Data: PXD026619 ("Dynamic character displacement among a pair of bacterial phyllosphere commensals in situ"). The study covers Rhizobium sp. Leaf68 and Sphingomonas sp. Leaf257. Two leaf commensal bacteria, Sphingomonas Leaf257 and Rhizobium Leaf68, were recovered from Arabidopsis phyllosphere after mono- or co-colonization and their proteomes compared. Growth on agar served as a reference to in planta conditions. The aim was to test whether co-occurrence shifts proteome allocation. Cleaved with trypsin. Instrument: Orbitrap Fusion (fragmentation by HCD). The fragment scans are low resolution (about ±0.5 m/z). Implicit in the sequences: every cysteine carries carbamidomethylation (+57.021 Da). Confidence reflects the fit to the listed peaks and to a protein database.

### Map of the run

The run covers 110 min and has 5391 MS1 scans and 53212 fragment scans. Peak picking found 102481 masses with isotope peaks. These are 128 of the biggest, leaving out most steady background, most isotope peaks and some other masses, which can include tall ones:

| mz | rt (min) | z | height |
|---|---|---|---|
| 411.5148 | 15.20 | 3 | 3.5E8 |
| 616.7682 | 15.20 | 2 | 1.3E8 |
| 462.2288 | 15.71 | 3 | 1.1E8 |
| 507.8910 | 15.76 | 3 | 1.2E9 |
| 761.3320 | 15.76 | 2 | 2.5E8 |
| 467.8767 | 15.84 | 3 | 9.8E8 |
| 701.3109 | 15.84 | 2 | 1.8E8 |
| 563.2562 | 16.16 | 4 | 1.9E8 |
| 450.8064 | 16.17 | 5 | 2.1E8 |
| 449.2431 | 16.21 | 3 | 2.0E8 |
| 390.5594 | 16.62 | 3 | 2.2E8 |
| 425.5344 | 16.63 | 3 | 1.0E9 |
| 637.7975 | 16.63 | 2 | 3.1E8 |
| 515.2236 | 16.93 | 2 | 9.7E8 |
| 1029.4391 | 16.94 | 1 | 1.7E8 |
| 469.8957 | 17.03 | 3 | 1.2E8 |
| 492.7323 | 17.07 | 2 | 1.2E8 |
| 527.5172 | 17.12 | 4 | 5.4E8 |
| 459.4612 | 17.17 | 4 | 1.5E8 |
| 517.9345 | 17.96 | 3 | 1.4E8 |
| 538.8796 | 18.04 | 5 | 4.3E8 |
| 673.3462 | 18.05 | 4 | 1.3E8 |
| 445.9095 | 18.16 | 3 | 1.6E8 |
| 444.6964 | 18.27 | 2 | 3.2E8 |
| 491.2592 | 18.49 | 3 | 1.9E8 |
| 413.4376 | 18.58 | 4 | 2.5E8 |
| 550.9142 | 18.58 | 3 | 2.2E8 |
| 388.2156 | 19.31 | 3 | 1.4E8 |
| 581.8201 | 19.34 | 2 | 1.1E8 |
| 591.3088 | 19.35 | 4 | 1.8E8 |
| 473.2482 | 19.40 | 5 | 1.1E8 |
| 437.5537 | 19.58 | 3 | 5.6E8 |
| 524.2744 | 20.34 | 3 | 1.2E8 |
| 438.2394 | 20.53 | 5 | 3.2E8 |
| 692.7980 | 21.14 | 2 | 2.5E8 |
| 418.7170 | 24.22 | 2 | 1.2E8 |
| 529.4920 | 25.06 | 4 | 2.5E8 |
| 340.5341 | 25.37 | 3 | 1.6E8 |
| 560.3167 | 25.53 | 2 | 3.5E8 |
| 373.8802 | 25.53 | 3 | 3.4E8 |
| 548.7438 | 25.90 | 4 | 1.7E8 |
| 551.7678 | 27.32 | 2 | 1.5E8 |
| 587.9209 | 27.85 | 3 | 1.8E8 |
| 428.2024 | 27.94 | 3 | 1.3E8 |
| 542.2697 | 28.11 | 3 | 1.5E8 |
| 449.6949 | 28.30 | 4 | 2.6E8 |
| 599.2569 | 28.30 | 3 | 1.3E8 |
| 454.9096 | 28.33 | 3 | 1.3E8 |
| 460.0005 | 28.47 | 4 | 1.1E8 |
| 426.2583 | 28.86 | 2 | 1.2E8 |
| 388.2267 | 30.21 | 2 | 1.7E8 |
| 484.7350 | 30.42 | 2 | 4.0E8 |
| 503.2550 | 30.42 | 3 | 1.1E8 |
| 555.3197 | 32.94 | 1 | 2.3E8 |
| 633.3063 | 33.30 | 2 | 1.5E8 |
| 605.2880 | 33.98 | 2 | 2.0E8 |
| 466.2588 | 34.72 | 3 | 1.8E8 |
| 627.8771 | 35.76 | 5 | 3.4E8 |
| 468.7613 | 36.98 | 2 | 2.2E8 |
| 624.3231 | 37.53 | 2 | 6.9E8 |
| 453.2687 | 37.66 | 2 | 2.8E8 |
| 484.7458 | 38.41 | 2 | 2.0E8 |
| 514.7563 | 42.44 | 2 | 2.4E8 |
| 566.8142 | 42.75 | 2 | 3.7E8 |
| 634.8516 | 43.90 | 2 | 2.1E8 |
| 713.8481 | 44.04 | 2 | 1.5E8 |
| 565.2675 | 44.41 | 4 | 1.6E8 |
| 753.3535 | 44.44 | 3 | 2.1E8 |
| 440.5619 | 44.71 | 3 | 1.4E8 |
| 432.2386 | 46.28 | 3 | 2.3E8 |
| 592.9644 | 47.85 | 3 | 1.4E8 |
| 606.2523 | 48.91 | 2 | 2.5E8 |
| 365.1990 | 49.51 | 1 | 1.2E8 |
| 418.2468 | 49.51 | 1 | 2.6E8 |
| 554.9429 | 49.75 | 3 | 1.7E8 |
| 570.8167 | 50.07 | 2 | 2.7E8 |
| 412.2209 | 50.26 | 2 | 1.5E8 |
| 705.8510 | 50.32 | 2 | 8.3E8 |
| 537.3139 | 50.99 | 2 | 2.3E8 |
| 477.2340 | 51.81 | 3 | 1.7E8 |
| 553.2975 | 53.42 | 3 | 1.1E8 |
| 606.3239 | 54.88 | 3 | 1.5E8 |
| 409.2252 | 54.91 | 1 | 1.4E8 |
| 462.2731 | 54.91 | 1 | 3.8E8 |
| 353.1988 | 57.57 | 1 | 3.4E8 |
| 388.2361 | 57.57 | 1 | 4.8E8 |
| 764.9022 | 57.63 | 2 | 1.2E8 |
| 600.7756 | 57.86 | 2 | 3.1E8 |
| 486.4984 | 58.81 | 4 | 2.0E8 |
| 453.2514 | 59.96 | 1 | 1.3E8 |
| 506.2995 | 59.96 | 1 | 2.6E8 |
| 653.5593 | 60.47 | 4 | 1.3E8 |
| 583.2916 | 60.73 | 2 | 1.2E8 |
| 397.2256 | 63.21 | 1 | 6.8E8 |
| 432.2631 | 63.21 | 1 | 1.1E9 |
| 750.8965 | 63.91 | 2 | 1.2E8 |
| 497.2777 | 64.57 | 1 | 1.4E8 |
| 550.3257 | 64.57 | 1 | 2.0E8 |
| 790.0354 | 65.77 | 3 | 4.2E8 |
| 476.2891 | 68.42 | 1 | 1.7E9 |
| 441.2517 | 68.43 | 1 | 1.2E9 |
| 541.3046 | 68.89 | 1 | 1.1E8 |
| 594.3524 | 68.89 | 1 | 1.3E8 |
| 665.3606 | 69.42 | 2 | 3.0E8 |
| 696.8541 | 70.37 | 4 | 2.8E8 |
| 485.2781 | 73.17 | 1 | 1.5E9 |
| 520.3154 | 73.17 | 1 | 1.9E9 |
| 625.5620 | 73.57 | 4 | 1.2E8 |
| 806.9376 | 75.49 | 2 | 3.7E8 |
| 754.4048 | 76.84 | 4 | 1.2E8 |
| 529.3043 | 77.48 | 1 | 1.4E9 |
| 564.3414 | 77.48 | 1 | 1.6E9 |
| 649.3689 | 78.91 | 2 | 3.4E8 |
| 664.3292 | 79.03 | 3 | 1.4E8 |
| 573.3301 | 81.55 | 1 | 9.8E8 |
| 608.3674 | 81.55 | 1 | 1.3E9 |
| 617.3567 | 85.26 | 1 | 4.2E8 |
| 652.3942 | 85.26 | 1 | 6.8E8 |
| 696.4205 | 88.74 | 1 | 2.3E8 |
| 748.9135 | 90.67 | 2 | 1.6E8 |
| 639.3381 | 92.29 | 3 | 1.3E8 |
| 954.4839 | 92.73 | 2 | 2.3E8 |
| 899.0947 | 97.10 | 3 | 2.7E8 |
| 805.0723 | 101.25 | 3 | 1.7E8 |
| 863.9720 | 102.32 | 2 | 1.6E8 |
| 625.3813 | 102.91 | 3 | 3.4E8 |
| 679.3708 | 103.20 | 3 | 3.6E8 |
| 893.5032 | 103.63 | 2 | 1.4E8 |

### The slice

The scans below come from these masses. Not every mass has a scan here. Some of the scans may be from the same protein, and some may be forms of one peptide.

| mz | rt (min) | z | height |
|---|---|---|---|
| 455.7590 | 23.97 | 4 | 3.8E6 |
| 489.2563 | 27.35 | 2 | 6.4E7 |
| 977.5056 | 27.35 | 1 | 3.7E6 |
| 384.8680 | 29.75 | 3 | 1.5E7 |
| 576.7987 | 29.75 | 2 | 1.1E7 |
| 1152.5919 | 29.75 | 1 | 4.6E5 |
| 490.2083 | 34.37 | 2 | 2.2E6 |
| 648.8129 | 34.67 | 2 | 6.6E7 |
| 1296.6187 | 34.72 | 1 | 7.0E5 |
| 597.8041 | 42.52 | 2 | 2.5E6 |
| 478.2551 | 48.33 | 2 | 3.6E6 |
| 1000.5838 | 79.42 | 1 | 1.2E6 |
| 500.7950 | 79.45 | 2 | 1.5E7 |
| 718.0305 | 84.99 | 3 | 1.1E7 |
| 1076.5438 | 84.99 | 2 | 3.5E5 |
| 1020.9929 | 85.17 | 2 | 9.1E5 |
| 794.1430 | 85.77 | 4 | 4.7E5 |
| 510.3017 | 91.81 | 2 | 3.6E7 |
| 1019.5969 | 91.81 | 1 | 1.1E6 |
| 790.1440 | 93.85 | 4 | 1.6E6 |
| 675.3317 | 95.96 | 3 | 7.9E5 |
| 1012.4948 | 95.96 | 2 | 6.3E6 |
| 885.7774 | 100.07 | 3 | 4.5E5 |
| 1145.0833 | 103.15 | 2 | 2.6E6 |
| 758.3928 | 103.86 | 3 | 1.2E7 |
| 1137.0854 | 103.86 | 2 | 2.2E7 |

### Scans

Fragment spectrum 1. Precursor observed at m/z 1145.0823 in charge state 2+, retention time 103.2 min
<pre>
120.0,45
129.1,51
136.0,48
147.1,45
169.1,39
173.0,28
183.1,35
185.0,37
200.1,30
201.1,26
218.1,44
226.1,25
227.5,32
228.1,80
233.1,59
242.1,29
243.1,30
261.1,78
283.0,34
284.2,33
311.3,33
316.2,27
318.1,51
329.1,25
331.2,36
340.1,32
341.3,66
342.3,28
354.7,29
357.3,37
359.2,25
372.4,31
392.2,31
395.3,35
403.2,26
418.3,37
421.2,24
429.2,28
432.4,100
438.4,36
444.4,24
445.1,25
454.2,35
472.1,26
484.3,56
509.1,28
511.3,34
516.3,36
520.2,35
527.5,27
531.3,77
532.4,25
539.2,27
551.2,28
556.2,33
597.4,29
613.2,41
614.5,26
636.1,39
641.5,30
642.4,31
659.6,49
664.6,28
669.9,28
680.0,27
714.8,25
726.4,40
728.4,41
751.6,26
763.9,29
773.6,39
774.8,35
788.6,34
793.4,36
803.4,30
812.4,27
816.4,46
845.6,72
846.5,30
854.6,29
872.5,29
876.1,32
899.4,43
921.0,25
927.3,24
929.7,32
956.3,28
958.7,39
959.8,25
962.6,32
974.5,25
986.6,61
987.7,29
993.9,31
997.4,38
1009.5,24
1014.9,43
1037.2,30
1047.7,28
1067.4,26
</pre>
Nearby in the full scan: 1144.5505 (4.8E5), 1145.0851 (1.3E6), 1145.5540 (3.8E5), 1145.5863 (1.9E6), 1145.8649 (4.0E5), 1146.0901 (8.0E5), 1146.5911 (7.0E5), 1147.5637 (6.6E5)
Fragment matches: 120.0 = a1 | 129.1 = y1-H2O | 147.1 = y1 | 218.1 = y2 | 233.1 = a2 | 243.1 = b2-H2O | 261.1 = b2 | 318.1 = b3 | 331.2 = y3 | 432.4 = y4 | 484.3 = b5-H2O | 531.3 = y5 | 532.4 = y5 iso1 | 597.4 = b6-H2O | 641.5 = y6-H2O | 659.6 = y6 | 773.6 = y14++ | 788.6 = y7 | 845.6 = y8 | 846.5 = y8 iso1 | 958.7 = y9 | 959.8 = y9 iso1 | 986.6 = b9 | 987.7 = b9 iso1
Proposed sequence: M(+15.99)IGPSLEELSEELGEQVTIAK
P(correct): 99%
Protein: Thioredoxin (trxA, A0ABU5LPH9, Sphingomonas sanguinis)

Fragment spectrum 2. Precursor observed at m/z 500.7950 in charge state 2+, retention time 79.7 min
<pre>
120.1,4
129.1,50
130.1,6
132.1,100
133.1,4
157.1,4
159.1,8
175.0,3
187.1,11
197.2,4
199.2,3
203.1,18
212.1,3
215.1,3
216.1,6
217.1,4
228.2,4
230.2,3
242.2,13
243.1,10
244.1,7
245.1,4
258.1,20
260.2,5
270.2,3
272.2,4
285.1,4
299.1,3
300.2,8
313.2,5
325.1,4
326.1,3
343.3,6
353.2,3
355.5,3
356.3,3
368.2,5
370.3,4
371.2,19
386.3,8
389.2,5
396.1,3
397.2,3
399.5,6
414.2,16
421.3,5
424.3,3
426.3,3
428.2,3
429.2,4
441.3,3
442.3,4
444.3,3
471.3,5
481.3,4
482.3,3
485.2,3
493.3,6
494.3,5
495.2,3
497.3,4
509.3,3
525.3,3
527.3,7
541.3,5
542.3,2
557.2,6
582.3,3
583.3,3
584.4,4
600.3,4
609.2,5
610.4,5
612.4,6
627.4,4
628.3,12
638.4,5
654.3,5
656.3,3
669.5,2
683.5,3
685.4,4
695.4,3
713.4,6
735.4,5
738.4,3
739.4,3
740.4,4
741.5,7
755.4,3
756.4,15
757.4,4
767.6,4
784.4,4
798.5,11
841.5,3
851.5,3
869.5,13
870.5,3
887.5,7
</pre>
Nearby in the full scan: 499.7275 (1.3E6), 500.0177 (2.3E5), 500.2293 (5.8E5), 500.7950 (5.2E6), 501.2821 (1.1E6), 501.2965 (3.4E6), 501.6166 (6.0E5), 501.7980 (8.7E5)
Fragment matches: 132.1 = y1 | 159.1 = immonium W | 203.1 = y2 | 242.2 = b2 | 260.2 = y3 | 313.2 = b3 | 371.2 = y4-H2O or b6++ | 481.3 = b4-H2O | 612.4 = b5 | 798.5 = b7 | 851.5 = b8-H2O | 869.5 = b8
Proposed sequence: IKAWLEGAL
P(correct): 90%
Protein: Thioredoxin (trxA, A0ABU5LPH9, Sphingomonas sanguinis)

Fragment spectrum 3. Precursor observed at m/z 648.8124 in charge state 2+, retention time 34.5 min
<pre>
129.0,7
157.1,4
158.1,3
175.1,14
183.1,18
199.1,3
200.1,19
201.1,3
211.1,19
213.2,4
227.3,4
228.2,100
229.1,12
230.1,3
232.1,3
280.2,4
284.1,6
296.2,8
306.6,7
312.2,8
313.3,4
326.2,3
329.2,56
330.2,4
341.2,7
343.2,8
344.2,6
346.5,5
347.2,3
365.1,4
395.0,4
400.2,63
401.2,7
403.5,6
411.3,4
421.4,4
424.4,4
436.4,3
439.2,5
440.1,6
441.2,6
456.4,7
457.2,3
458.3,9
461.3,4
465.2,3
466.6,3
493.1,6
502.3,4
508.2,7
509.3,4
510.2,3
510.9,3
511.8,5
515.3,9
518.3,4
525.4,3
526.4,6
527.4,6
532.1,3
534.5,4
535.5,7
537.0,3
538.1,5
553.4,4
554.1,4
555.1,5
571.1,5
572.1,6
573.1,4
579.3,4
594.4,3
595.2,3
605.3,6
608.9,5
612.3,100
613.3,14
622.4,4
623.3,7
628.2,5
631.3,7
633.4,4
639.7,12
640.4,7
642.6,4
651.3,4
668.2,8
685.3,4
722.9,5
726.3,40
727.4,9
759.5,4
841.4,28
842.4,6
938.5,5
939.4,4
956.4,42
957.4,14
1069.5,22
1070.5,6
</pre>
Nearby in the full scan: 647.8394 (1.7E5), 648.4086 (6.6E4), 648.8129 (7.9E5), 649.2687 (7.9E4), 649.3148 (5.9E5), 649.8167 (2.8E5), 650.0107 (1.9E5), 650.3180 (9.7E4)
Fragment matches: 175.1 = y1 | 200.1 = a2 | 211.1 = b2-NH3 | 228.2 = b2 | 232.1 = y2 | 312.2 = y3-NH3 | 329.2 = y3 | 341.2 = b3 | 400.2 = y4 | 401.2 = y4 iso1 | 439.2 = b4-NH3 | 515.3 = y5 | 594.4 = y6-H2O | 612.3 = y6 | 613.3 = y6 iso1 | 639.7 = p-H2O++ | 685.3 = b6 | 726.3 = y7 | 727.4 = y7 iso1 | 841.4 = y8 | 842.4 = y8 iso1 | 956.4 = y9 | 957.4 = y9 iso1 | 1069.5 = y10 | 1070.5 = y10 iso1
Proposed sequence: LNIDDNPDAPGR
P(correct): 99%
Protein: Thioredoxin (trxA, A0ABU5LPH9, Sphingomonas sanguinis)

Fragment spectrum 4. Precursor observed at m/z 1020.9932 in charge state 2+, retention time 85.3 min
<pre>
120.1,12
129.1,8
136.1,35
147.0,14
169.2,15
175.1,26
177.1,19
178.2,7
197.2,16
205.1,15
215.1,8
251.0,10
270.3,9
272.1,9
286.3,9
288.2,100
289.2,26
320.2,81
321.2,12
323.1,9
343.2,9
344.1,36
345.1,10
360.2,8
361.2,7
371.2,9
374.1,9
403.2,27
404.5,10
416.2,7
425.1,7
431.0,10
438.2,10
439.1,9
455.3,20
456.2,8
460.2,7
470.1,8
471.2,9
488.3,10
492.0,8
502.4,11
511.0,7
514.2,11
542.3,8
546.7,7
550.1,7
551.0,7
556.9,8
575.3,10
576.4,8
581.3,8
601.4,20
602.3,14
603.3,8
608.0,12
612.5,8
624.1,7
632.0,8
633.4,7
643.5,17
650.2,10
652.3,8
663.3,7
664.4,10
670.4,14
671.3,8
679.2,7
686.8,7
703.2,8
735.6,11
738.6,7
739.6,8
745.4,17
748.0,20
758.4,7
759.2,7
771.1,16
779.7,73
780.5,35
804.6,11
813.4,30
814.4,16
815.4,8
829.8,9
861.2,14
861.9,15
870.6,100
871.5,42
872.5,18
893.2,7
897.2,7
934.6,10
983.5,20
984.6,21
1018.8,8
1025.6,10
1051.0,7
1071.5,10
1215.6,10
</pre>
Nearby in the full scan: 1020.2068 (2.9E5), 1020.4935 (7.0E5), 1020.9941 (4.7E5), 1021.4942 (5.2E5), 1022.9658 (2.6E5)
Fragment matches: 120.1 = immonium F | 136.1 = immonium Y | 175.1 = y1 | 177.1 = a2 | 205.1 = b2 | 288.2 = y2 | 320.2 = b3 | 403.2 = y3 | 455.3 = a4 | 502.4 = y4 | 601.4 = y5 | 608.0 = y12++ | 679.2 = b6 | 779.7 = y15++ | 813.4 = y7 | 814.4 = y7 iso1 | 870.6 = y8 | 871.5 = y8 iso1 | 983.5 = y9
Proposed sequence: GFDYPVM(+15.99)SGSIGPDVVDIR with an M+1 precursor
P(correct): 99%
Protein: Citrate synthase (N4G62_05980, A0ABU5LPD0, Sphingomonas sanguinis)

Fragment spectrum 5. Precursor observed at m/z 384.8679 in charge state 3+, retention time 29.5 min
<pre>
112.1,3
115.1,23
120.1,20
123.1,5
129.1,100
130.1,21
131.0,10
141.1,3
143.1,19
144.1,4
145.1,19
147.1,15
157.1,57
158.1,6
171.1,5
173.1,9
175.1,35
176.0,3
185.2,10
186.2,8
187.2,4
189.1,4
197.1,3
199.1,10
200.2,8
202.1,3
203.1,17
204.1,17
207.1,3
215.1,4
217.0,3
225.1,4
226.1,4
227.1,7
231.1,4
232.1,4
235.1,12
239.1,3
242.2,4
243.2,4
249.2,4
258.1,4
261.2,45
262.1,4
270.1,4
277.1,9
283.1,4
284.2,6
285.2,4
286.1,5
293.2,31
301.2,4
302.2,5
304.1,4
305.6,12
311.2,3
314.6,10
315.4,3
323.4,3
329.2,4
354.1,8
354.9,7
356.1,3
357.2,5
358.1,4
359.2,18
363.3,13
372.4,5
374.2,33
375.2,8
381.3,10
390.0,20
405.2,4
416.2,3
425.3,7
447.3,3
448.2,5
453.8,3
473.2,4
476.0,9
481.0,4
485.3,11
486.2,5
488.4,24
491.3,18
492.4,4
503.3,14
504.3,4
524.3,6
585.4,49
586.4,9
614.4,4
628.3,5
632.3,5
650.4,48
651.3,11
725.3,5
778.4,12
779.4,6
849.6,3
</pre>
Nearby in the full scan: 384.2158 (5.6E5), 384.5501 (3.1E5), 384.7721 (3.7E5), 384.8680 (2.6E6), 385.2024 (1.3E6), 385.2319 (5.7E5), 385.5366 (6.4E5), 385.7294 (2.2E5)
Fragment matches: 120.1 = immonium F | 129.1 = y1-H2O | 147.1 = y1 | 175.1 = a2 | 203.1 = b2 | 204.1 = y2 | 261.2 = y3 | 286.1 = b3-H2O | 304.1 = b3 | 374.2 = y4 | 390.0 = y7++ | 476.0 = y9++ | 485.3 = y5-H2O or b5-H2O | 503.3 = y5 or b5 | 650.4 = y6 or b6 | 778.4 = y7 | 849.6 = y8
Proposed sequence: SDTAKFEIGGK
P(correct): 99%
Protein: Citrate synthase (N4G62_05980, A0ABU5LPD0, Sphingomonas sanguinis)

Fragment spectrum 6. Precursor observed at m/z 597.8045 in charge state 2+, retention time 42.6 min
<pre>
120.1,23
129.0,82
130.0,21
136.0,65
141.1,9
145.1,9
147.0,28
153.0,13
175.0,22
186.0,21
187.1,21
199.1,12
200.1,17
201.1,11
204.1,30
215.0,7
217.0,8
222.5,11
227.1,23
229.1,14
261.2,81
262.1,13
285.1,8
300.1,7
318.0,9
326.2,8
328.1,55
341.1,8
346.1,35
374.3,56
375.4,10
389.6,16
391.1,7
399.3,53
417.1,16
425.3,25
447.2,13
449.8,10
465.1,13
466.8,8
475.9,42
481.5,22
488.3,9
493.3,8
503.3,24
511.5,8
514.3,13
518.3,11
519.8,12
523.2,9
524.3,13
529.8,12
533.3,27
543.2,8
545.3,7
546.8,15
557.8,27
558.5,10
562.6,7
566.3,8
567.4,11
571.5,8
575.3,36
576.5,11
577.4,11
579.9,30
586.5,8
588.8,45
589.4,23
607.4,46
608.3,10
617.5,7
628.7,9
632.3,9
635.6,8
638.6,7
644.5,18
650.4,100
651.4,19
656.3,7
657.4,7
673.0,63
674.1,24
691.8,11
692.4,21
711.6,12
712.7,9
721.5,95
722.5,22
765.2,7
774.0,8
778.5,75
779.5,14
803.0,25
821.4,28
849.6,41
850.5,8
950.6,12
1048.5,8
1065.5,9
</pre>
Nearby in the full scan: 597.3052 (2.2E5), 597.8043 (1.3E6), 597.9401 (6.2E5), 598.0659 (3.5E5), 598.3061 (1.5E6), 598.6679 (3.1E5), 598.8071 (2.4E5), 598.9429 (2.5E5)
Compared with scan 5, this peptide measures about 42.01 Da heavier. Shared peaks include that scan's y1, y2, y3, y4, y7, y8 and y9++. Moved by the same mass: scan 5's b3 to 346.1.
Fragment matches: 120.1 = immonium F | 129.0 = y1-H2O | 130.0 = b1 | 147.0 = y1 | 204.1 = y2 | 217.0 = a2 | 227.1 = b2-H2O | 261.2 = y3 | 318.0 = a3 | 328.1 = b3-H2O | 346.1 = b3 | 374.3 = y4 | 375.4 = y4 iso1 | 417.1 = b4 | 425.3 = y8++ | 475.9 = y9++ | 503.3 = y5 | 533.3 = y10++ | 545.3 = b5 | 588.8 = p-H2O++ | 650.4 = y6 | 651.4 = y6 iso1 | 692.4 = b6 | 778.5 = y7 | 779.5 = y7 iso1 | 821.4 = b7 | 849.6 = y8 | 850.5 = y8 iso1 | 950.6 = y9 | 1048.5 = b10 | 1065.5 = y10
Proposed sequence: (+42.01)-SDTAKFEIGGK
P(correct): 99%
Protein: Citrate synthase (N4G62_05980, A0ABU5LPD0, Sphingomonas sanguinis)

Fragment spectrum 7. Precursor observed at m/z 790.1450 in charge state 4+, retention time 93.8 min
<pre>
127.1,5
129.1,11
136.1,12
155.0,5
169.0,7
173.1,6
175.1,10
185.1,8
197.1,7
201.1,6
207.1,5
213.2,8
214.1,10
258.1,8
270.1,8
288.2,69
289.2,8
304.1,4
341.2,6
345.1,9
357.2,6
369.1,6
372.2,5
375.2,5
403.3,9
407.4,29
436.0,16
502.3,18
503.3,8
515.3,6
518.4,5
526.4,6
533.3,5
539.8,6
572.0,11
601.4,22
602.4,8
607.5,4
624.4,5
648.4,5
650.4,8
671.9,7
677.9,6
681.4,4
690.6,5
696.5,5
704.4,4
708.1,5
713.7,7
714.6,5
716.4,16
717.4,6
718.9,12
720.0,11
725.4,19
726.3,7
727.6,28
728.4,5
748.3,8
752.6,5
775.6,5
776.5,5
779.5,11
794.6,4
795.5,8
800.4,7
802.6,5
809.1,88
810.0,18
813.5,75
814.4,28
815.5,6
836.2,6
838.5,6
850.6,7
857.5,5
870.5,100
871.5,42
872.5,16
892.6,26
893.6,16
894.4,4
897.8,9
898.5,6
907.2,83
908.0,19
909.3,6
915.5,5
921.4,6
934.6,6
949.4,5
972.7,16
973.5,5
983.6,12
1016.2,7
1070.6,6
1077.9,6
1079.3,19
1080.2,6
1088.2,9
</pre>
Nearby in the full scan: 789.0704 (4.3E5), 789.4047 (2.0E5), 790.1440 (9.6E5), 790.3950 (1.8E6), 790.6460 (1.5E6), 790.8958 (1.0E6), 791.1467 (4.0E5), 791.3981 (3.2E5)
Fragment matches: 136.1 = immonium Y | 175.1 = y1 | 185.1 = b2-H2O | 288.2 = y2 | 304.1 = b3 | 357.2 = b4-H2O | 375.2 = b4 | 403.3 = y3 | 407.4 = y7++ | 436.0 = y8++ | 502.3 = y4 | 572.0 = b16+++ | 601.4 = y5 | 602.4 = y5 iso1 | 650.4 = b6 | 716.4 = y6 | 717.4 = y6 iso1 | 727.6 = b14++ | 779.5 = b7 | 795.5 = y7-H2O | 809.1 = b15++ | 813.5 = y7 | 814.4 = y7 iso1 | 857.5 = b16++ | 870.5 = y8 | 871.5 = y8 iso1 | 907.2 = b17++ | 949.4 = b9 | 972.7 = b18++ | 983.6 = y9 | 1016.2 = b19++ | 1070.6 = y10 | 1079.3 = b21-H2O++ | 1088.2 = b21++
Proposed sequence: SDTAKFEIGGKGFDYPVMSGSIGPDVVDIR
P(correct): 99%
Protein: Citrate synthase (N4G62_05980, A0ABU5LPD0, Sphingomonas sanguinis)

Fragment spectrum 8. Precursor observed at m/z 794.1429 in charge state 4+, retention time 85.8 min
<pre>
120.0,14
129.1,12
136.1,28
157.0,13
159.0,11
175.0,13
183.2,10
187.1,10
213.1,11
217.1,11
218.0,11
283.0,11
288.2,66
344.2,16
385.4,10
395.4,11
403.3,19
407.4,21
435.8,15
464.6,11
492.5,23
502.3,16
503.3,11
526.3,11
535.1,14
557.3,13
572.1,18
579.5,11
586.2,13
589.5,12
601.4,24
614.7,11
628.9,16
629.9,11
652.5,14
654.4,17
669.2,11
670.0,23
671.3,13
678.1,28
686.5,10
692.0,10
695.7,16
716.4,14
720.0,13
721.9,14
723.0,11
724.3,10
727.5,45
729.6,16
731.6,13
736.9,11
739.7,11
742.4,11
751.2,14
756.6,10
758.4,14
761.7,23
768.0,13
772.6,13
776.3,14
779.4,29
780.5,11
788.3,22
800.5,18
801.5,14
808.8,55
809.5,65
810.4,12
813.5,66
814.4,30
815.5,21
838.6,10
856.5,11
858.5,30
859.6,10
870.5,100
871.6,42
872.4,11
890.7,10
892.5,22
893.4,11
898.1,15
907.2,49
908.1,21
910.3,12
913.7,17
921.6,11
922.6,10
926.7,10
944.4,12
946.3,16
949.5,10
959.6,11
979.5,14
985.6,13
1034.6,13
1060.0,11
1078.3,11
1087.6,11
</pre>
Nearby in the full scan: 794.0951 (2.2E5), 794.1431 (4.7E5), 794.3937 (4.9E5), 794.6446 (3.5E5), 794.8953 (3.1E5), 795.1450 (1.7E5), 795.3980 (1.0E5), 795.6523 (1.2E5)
Relative to scan 7, this peptide measures about 15.99 Da heavier. Recurring here: scan 7's b17++, y2, y3, y4, y5, y6, y7 and y8.
Fragment matches: 120.0 = immonium F | 136.1 = immonium Y | 288.2 = y2 | 403.3 = y3 | 502.3 = y4 | 601.4 = y5 | 670.0 = b13++ | 716.4 = y6 | 727.5 = b14++ | 779.4 = b7 or y15++ | 808.8 = b15++ | 813.5 = y7 | 814.4 = y7 iso1 | 870.5 = y8 | 871.6 = y8 iso1 | 892.5 = b8 | 893.4 = b8 iso1 | 907.2 = b17++ | 949.5 = b9
Proposed sequence: SDTAKFEIGGKGFDYPVM(+15.99)SGSIGPDVVDIR
P(correct): 99%
Protein: Citrate synthase (N4G62_05980, A0ABU5LPD0, Sphingomonas sanguinis)

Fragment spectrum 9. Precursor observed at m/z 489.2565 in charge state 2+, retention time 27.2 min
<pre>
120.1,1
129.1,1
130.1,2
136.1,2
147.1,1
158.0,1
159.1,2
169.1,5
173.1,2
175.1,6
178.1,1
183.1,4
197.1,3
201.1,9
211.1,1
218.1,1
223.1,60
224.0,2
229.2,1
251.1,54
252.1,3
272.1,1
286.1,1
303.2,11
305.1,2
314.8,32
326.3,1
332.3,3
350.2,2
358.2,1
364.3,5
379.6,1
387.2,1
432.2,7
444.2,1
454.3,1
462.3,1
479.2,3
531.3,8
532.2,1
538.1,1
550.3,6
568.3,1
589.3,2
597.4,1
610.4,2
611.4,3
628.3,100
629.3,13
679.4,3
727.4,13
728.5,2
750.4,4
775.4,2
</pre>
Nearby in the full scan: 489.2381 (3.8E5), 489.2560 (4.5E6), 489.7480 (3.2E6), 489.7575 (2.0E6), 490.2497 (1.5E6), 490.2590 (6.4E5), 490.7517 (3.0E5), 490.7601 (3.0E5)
Fragment matches: 136.1 = immonium Y | 175.1 = y1 | 223.1 = a2 | 251.1 = b2 | 303.2 = y2 | 314.8 = y5++ | 332.3 = b3-H2O | 350.2 = b3 | 364.3 = y6++ | 432.2 = y3 | 531.3 = y4 | 532.2 = y4 iso1 | 610.4 = y5-H2O | 611.4 = y5-NH3 | 628.3 = y5 | 629.3 = y5 iso1 | 727.4 = y6 | 728.5 = y6 iso1 | 775.4 = a7
Proposed sequence: SYVPVEQR
P(correct): 99%
Protein: a variant or close relative of Citrate synthase (N4G62_05980, A0ABU5LPD0, Sphingomonas sanguinis)

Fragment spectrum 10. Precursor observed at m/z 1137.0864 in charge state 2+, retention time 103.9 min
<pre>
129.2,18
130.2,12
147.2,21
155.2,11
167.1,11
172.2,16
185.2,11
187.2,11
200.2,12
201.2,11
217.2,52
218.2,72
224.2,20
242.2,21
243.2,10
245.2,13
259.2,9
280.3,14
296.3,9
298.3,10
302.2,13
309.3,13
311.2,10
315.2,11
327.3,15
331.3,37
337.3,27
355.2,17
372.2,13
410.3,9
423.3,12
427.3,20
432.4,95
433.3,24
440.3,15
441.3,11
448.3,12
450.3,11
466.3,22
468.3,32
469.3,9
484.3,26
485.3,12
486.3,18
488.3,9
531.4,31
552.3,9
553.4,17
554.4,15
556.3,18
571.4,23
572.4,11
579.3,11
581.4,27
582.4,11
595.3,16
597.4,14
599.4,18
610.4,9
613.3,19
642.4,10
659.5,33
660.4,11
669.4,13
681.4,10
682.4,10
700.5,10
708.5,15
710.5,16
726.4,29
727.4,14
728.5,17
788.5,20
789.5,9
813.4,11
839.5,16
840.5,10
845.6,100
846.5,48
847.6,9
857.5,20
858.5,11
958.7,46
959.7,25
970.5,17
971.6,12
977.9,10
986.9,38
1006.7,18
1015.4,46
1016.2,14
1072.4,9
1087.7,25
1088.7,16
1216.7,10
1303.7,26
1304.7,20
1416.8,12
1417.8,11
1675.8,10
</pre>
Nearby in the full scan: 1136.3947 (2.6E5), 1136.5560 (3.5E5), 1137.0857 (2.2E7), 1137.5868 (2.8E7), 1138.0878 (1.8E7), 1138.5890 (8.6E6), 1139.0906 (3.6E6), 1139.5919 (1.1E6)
Relative to scan 1, this peptide measures about 15.99 Da lighter. Recurring here: scan 1's y2, y3, y4, y5, y6, y7, y8 and y9. Shifted by that mass: that scan's b2 to 245.2, b3 to 302.2, b9 to 970.5.
Fragment matches: 129.2 = y1-H2O | 147.2 = y1 | 200.2 = y2-H2O | 217.2 = a2 | 218.2 = y2 | 245.2 = b2 | 302.2 = b3 | 331.3 = y3 | 432.4 = y4 | 433.3 = y4 iso1 | 468.3 = b5-H2O | 469.3 = b5-H2O iso1 | 486.3 = b5 | 531.4 = y5 | 571.4 = a6 | 581.4 = b6-H2O | 582.4 = b6-H2O iso1 | 599.4 = b6 | 659.5 = y6 | 660.4 = y6 iso1 | 700.5 = a7 | 710.5 = b7-H2O | 728.5 = b7 | 788.5 = y7 | 789.5 = y7 iso1 | 839.5 = b8-H2O | 840.5 = b8-H2O iso1 | 845.6 = y8 | 846.5 = y8 iso1 | 857.5 = b8 | 858.5 = b8 iso1 | 958.7 = y9 | 959.7 = y9 iso1 | 970.5 = b9 | 971.6 = b9 iso1 | 986.9 = y18++ | 1015.4 = y19++ | 1087.7 = y10 | 1088.7 = y10 iso1 | 1216.7 = y11 | 1303.7 = y12 | 1304.7 = y12 iso1 | 1416.8 = y13 | 1417.8 = y13 iso1
Proposed sequence: MIGPSLEELSEELGEQVTIAK
P(correct): 99%
Protein: Thioredoxin (trxA, A0ABU5LPH9, Sphingomonas sanguinis)

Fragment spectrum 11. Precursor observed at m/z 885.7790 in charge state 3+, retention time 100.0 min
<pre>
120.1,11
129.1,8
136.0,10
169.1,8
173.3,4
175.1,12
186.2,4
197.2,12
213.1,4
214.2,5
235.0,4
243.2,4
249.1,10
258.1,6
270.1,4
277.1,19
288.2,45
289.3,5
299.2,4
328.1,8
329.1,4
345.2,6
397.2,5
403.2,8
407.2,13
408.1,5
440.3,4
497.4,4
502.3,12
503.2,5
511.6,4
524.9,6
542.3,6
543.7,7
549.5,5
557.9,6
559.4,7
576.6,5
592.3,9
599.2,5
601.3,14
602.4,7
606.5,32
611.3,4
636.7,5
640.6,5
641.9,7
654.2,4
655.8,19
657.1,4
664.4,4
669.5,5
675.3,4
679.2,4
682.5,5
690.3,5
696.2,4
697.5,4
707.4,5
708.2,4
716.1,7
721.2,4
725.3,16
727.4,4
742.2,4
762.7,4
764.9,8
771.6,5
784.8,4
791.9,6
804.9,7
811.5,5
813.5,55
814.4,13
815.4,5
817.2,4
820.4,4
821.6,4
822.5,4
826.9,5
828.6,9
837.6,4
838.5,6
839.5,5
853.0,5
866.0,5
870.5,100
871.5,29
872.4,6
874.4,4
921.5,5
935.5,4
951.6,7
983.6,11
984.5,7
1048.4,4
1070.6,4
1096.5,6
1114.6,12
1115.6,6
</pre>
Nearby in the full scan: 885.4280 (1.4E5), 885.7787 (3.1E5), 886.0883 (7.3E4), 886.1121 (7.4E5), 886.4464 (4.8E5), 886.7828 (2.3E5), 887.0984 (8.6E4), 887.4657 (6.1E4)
Against scan 7, this peptide measures about 502.24 Da lighter. The peaks in common include that scan's y3, y4, y5, y7, y7++, y8, y9 and y10. Moved by the same mass, divided by the ion's charge: scan 7's b7 to 277.1 (b2 here), b16++ to 606.5 (b11++ here), b17++ to 655.8 (b12++ here), b19++ to 764.9 (b14++ here).
Fragment matches: 120.1 = immonium F | 136.0 = immonium Y | 175.1 = y1 | 249.1 = a2 | 277.1 = b2 | 288.2 = y2 | 403.2 = y3 | 407.2 = y7++ | 502.3 = y4 | 503.2 = y4 iso1 | 601.3 = y5 | 602.4 = y5 iso1 | 606.5 = b11++ | 655.8 = b12++ | 764.9 = b14++ | 813.5 = y7 | 814.4 = y7 iso1 | 853.0 = y16++ | 870.5 = y8 | 871.5 = y8 iso1 | 983.6 = y9 | 984.5 = y9 iso1 | 1070.6 = y10 | 1114.6 = b10 | 1115.6 = b10 iso1
Proposed sequence: FEIGGKGFDYPVMSGSIGPDVVDIR
P(correct): 99%
Protein: Citrate synthase (N4G62_05980, A0ABU5LPD0, Sphingomonas sanguinis)

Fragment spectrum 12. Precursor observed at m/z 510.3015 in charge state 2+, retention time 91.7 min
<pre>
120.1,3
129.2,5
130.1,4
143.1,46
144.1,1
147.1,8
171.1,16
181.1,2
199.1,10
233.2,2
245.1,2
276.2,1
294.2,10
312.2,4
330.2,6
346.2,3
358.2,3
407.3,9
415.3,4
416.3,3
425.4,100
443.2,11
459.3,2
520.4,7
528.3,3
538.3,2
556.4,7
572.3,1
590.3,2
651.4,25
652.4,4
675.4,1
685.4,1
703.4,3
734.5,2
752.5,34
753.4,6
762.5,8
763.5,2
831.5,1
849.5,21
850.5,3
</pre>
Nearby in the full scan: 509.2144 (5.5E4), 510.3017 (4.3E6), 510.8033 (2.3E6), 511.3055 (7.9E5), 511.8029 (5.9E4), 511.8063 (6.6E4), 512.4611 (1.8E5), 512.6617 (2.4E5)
Fragment matches: 120.1 = immonium F | 129.2 = y1-H2O | 143.1 = a2 | 147.1 = y1 | 171.1 = b2 | 276.2 = y2-H2O | 294.2 = y2 | 407.3 = y3 | 425.4 = y7++ | 520.4 = y4 | 651.4 = y5 | 652.4 = y5 iso1 | 752.5 = y6 | 753.4 = y6 iso1 | 831.5 = y7-H2O | 849.5 = y7 | 850.5 = y7 iso1
Proposed sequence: GIPTMILFK
P(correct): 99%
Protein: Thioredoxin (trxA, A0ABU5LPH9, Sphingomonas sanguinis)

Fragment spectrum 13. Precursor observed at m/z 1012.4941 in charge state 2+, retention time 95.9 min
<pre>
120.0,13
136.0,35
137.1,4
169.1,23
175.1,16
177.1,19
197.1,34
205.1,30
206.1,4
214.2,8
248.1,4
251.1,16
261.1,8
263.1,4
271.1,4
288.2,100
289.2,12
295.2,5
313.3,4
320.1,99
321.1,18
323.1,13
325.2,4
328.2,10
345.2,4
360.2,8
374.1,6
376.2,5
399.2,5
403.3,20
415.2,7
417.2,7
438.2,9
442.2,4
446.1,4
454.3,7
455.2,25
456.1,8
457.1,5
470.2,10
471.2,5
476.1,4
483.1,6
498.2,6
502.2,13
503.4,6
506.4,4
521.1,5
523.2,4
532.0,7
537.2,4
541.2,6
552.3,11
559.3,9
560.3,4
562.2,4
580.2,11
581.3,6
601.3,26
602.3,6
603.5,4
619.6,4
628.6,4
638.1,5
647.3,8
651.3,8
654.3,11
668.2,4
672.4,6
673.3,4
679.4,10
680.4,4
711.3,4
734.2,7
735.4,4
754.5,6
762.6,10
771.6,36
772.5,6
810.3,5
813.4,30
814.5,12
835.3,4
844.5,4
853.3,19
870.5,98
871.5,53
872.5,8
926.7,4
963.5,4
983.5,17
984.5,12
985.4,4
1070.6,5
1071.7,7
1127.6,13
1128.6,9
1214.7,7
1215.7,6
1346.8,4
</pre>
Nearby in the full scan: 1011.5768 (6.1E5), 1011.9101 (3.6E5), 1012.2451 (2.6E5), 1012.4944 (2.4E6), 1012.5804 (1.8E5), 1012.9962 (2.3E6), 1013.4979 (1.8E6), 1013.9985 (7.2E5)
Relative to scan 11, this peptide measures about 631.34 Da lighter. The peaks in common include that scan's y2, y3, y4, y5, y7, y8, y9 and y10. Moved by the same mass: that scan's b10 to 483.1 (b4 here).
Fragment matches: 120.0 = immonium F | 136.0 = immonium Y | 175.1 = y1 | 177.1 = a2 | 205.1 = b2 | 288.2 = y2 | 320.1 = b3 | 403.3 = y3 | 455.2 = a4 | 483.1 = b4 | 502.2 = y4 | 552.3 = a5 | 562.2 = b5-H2O | 580.2 = b5 | 601.3 = y5 | 602.3 = y5 iso1 | 651.3 = a6 | 679.4 = b6 | 680.4 = b6 iso1 | 762.6 = y15-H2O++ | 771.6 = y15++ | 810.3 = b7 | 813.4 = y7 | 814.5 = y7 iso1 | 870.5 = y8 | 871.5 = y8 iso1 | 983.5 = y9 | 984.5 = y9 iso1 | 1070.6 = y10 | 1127.6 = y11 | 1128.6 = y11 iso1 | 1214.7 = y12 | 1215.7 = y12 iso1
Proposed sequence: GFDYPVMSGSIGPDVVDIR
P(correct): 99%
Protein: Citrate synthase (N4G62_05980, A0ABU5LPD0, Sphingomonas sanguinis)

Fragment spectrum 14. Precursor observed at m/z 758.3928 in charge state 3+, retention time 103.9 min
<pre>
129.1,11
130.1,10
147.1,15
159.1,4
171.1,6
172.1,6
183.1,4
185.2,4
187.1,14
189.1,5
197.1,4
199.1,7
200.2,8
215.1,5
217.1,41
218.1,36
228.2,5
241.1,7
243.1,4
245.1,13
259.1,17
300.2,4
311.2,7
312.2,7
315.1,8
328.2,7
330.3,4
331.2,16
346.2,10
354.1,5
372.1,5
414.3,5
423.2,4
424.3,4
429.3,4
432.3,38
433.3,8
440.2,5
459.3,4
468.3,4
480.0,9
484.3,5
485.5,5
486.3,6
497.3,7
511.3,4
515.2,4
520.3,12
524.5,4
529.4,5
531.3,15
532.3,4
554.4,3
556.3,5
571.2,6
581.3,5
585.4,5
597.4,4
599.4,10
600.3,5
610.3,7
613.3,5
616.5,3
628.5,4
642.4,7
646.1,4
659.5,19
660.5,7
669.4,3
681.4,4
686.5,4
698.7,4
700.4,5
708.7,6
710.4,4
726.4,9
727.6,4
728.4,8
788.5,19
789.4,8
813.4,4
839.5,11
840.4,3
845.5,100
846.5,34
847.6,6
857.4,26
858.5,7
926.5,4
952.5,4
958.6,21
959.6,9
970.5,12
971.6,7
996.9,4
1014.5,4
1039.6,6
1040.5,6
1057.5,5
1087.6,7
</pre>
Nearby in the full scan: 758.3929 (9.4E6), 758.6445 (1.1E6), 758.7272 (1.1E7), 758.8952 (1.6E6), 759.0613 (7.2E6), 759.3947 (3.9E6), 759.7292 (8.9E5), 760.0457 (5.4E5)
The same neutral mass as scan 10, in a different charge state and at about the same time. The peaks in common include that scan's y3, y4, y5, y6, y7, y8, y9 and y10.
Fragment matches: 129.1 = y1-H2O | 147.1 = y1 | 200.2 = y2-H2O or b4++ | 217.1 = a2 | 218.1 = y2 | 245.1 = b2 | 331.2 = y3 | 432.3 = y4 | 433.3 = y4 iso1 | 468.3 = b5-H2O | 480.0 = y9++ | 486.3 = b5 | 520.3 = b10-H2O++ | 531.3 = y5 | 532.3 = y5 iso1 | 581.3 = b6-H2O | 599.4 = b6 | 600.3 = b6 iso1 | 642.4 = y6-NH3 | 659.5 = y6 | 660.5 = y6 iso1 | 710.4 = b7-H2O | 728.4 = b7 | 788.5 = y7 | 789.4 = y7 iso1 | 845.5 = y8 | 846.5 = y8 iso1 | 857.4 = b8 | 858.5 = b8 iso1 | 952.5 = b9-H2O | 958.6 = y9 | 959.6 = y9 iso1 | 970.5 = b9 | 971.6 = b9 iso1 | 1057.5 = b10 | 1087.6 = y10
Proposed sequence: MIGPSLEELSEELGEQVTIAK
P(correct): 99%
Protein: Thioredoxin (trxA, A0ABU5LPH9, Sphingomonas sanguinis)

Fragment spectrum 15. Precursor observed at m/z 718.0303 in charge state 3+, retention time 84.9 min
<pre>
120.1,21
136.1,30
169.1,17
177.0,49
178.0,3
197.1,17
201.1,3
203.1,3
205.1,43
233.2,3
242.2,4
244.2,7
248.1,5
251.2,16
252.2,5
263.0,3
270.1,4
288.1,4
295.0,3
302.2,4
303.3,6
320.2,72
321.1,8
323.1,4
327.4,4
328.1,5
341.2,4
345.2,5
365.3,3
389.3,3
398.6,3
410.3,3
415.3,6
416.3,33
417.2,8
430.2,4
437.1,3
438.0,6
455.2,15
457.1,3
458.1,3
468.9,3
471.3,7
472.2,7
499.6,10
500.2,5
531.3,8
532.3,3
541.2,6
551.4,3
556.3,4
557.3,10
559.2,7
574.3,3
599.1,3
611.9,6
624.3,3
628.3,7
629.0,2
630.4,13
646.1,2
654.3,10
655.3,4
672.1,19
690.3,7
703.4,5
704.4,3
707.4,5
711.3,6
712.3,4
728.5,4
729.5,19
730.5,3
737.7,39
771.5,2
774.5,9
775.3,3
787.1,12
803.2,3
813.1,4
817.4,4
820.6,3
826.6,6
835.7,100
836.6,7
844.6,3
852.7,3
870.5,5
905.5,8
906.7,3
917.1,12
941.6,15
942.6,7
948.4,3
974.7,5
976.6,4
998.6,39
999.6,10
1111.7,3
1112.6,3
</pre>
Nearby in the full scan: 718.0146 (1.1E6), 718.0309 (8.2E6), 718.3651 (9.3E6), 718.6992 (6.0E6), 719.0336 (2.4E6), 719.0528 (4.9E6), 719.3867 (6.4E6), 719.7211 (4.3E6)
Against scan 13, this peptide measures about 128.10 Da heavier. Recurring here: scan 13's b2 and b3. Shifted by that mass: that scan's y2 to 416.3 (y3 here), y3 to 531.3 (y4 here), y4 to 630.4 (y5 here), y5 to 729.5 (y6 here), y7 to 941.6 (y8 here).
Fragment matches: 120.1 = immonium F | 136.1 = immonium Y | 177.0 = a2 | 205.1 = b2 | 320.2 = b3 | 416.3 = y3 | 417.2 = y3 iso1 | 455.2 = a4 | 531.3 = y4 | 532.3 = y4 iso1 | 556.3 = y10++ | 557.3 = y16+++ | 628.3 = y12++ | 630.4 = y5 | 672.1 = y13++ | 729.5 = y6 | 730.5 = y6 iso1 | 737.7 = y14++ | 787.1 = y15++ | 835.7 = y16++ | 844.6 = y7 | 917.1 = y17++ | 941.6 = y8 | 942.6 = y8 iso1 | 998.6 = y9 | 999.6 = y9 iso1 | 1111.7 = y10 | 1112.6 = y10 iso1
Proposed sequence: GFDYPVMSGSIGPDVVDIRK
P(correct): 99%
Protein: Citrate synthase (N4G62_05980, A0ABU5LPD0, Sphingomonas sanguinis)

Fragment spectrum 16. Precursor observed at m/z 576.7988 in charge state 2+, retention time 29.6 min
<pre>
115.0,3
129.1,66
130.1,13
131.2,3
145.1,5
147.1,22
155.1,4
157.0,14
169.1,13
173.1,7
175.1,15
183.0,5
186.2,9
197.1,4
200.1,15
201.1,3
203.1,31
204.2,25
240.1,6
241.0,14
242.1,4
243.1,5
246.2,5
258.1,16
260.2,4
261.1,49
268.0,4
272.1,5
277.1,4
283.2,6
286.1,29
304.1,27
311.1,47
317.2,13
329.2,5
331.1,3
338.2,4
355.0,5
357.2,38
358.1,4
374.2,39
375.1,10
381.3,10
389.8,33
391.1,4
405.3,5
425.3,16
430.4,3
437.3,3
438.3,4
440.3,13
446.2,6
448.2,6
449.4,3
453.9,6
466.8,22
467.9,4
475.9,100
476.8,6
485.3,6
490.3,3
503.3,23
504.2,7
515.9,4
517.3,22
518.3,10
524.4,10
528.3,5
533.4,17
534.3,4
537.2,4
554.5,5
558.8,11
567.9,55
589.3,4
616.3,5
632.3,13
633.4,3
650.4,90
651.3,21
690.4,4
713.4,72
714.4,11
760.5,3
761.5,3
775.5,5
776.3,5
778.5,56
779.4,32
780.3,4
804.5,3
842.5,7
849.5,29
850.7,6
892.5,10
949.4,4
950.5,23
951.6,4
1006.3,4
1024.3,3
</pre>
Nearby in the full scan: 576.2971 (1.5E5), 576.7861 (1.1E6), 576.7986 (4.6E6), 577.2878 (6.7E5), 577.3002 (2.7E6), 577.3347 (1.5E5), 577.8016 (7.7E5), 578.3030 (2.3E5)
Same neutral mass as scan 5, at another charge and at about the same time. The peaks in common include that scan's y1, y2, y3, y4, y7, y7++, y8 and y9++.
Fragment matches: 129.1 = y1-H2O | 147.1 = y1 | 175.1 = a2 | 186.2 = y2-H2O | 203.1 = b2 | 204.2 = y2 | 261.1 = y3 | 286.1 = b3-H2O | 304.1 = b3 | 357.2 = b4-H2O or y4-NH3 | 374.2 = y4 | 389.8 = y7++ | 425.3 = y8++ | 475.9 = y9++ | 503.3 = y5 or b5 | 533.4 = y10++ | 567.9 = p-H2O++ | 632.3 = b6-H2O | 650.4 = y6 | 651.3 = y6 iso1 | 760.5 = y7-H2O | 778.5 = y7 | 849.5 = y8 | 850.7 = y8 iso1 | 892.5 = b8 | 949.4 = b9 | 950.5 = y9 | 951.6 = y9 iso1
Proposed sequence: SDTAKFEIGGK
P(correct): 99%
Protein: Citrate synthase (N4G62_05980, A0ABU5LPD0, Sphingomonas sanguinis)

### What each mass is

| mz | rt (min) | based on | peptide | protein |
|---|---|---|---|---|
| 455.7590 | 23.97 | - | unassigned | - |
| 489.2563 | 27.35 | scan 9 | SYVPVEQR | a variant or close relative of Citrate synthase (A0ABU5LPD0) |
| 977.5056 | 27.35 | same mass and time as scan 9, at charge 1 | SYVPVEQR | a variant or close relative of Citrate synthase (A0ABU5LPD0) |
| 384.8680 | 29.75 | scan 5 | SDTAKFEIGGK | Citrate synthase (A0ABU5LPD0) |
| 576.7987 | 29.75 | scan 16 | SDTAKFEIGGK | Citrate synthase (A0ABU5LPD0) |
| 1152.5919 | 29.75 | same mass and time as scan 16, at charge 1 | SDTAKFEIGGK | Citrate synthase (A0ABU5LPD0) |
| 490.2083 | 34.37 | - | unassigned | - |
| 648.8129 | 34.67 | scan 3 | LNIDDNPDAPGR | trxA |
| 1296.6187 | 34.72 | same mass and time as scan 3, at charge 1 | LNIDDNPDAPGR | trxA |
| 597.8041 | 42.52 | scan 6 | (+42.01)-SDTAKFEIGGK | Citrate synthase (A0ABU5LPD0) |
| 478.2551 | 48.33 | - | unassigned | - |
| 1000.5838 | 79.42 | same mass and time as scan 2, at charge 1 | IKAWLEGAL | trxA |
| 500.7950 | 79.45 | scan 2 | IKAWLEGAL | trxA |
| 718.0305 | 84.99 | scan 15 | GFDYPVMSGSIGPDVVDIRK | Citrate synthase (A0ABU5LPD0) |
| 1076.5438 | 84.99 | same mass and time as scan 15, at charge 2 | GFDYPVMSGSIGPDVVDIRK | Citrate synthase (A0ABU5LPD0) |
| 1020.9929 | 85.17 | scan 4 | GFDYPVM(+15.99)SGSIGPDVVDIR with an M+1 precursor | Citrate synthase (A0ABU5LPD0) |
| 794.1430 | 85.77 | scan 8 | SDTAKFEIGGKGFDYPVM(+15.99)SGSIGPDVVDIR | Citrate synthase (A0ABU5LPD0) |
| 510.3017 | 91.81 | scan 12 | GIPTMILFK | trxA |
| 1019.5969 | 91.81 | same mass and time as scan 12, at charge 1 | GIPTMILFK | trxA |
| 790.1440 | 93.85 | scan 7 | SDTAKFEIGGKGFDYPVMSGSIGPDVVDIR | Citrate synthase (A0ABU5LPD0) |
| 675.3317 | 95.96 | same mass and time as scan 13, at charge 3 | GFDYPVMSGSIGPDVVDIR | Citrate synthase (A0ABU5LPD0) |
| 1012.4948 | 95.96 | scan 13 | GFDYPVMSGSIGPDVVDIR | Citrate synthase (A0ABU5LPD0) |
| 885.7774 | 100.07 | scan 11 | FEIGGKGFDYPVMSGSIGPDVVDIR | Citrate synthase (A0ABU5LPD0) |
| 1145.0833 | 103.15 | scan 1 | M(+15.99)IGPSLEELSEELGEQVTIAK | trxA |
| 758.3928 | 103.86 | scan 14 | MIGPSLEELSEELGEQVTIAK | trxA |
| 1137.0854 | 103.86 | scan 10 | MIGPSLEELSEELGEQVTIAK | trxA |

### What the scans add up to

- Scans 1, 2, 3, 10, 12 and 14: 4 peptides of Thioredoxin (trxA, A0ABU5LPH9, Sphingomonas sanguinis). These scans cover residues 36-68, 73-81 and 98-106 of its 106 residues.
- Scans 4, 5, 6, 7, 8, 9, 11, 13, 15 and 16: 6 peptides of Citrate synthase (N4G62_05980, A0ABU5LPD0, Sphingomonas sanguinis) or of its close relatives.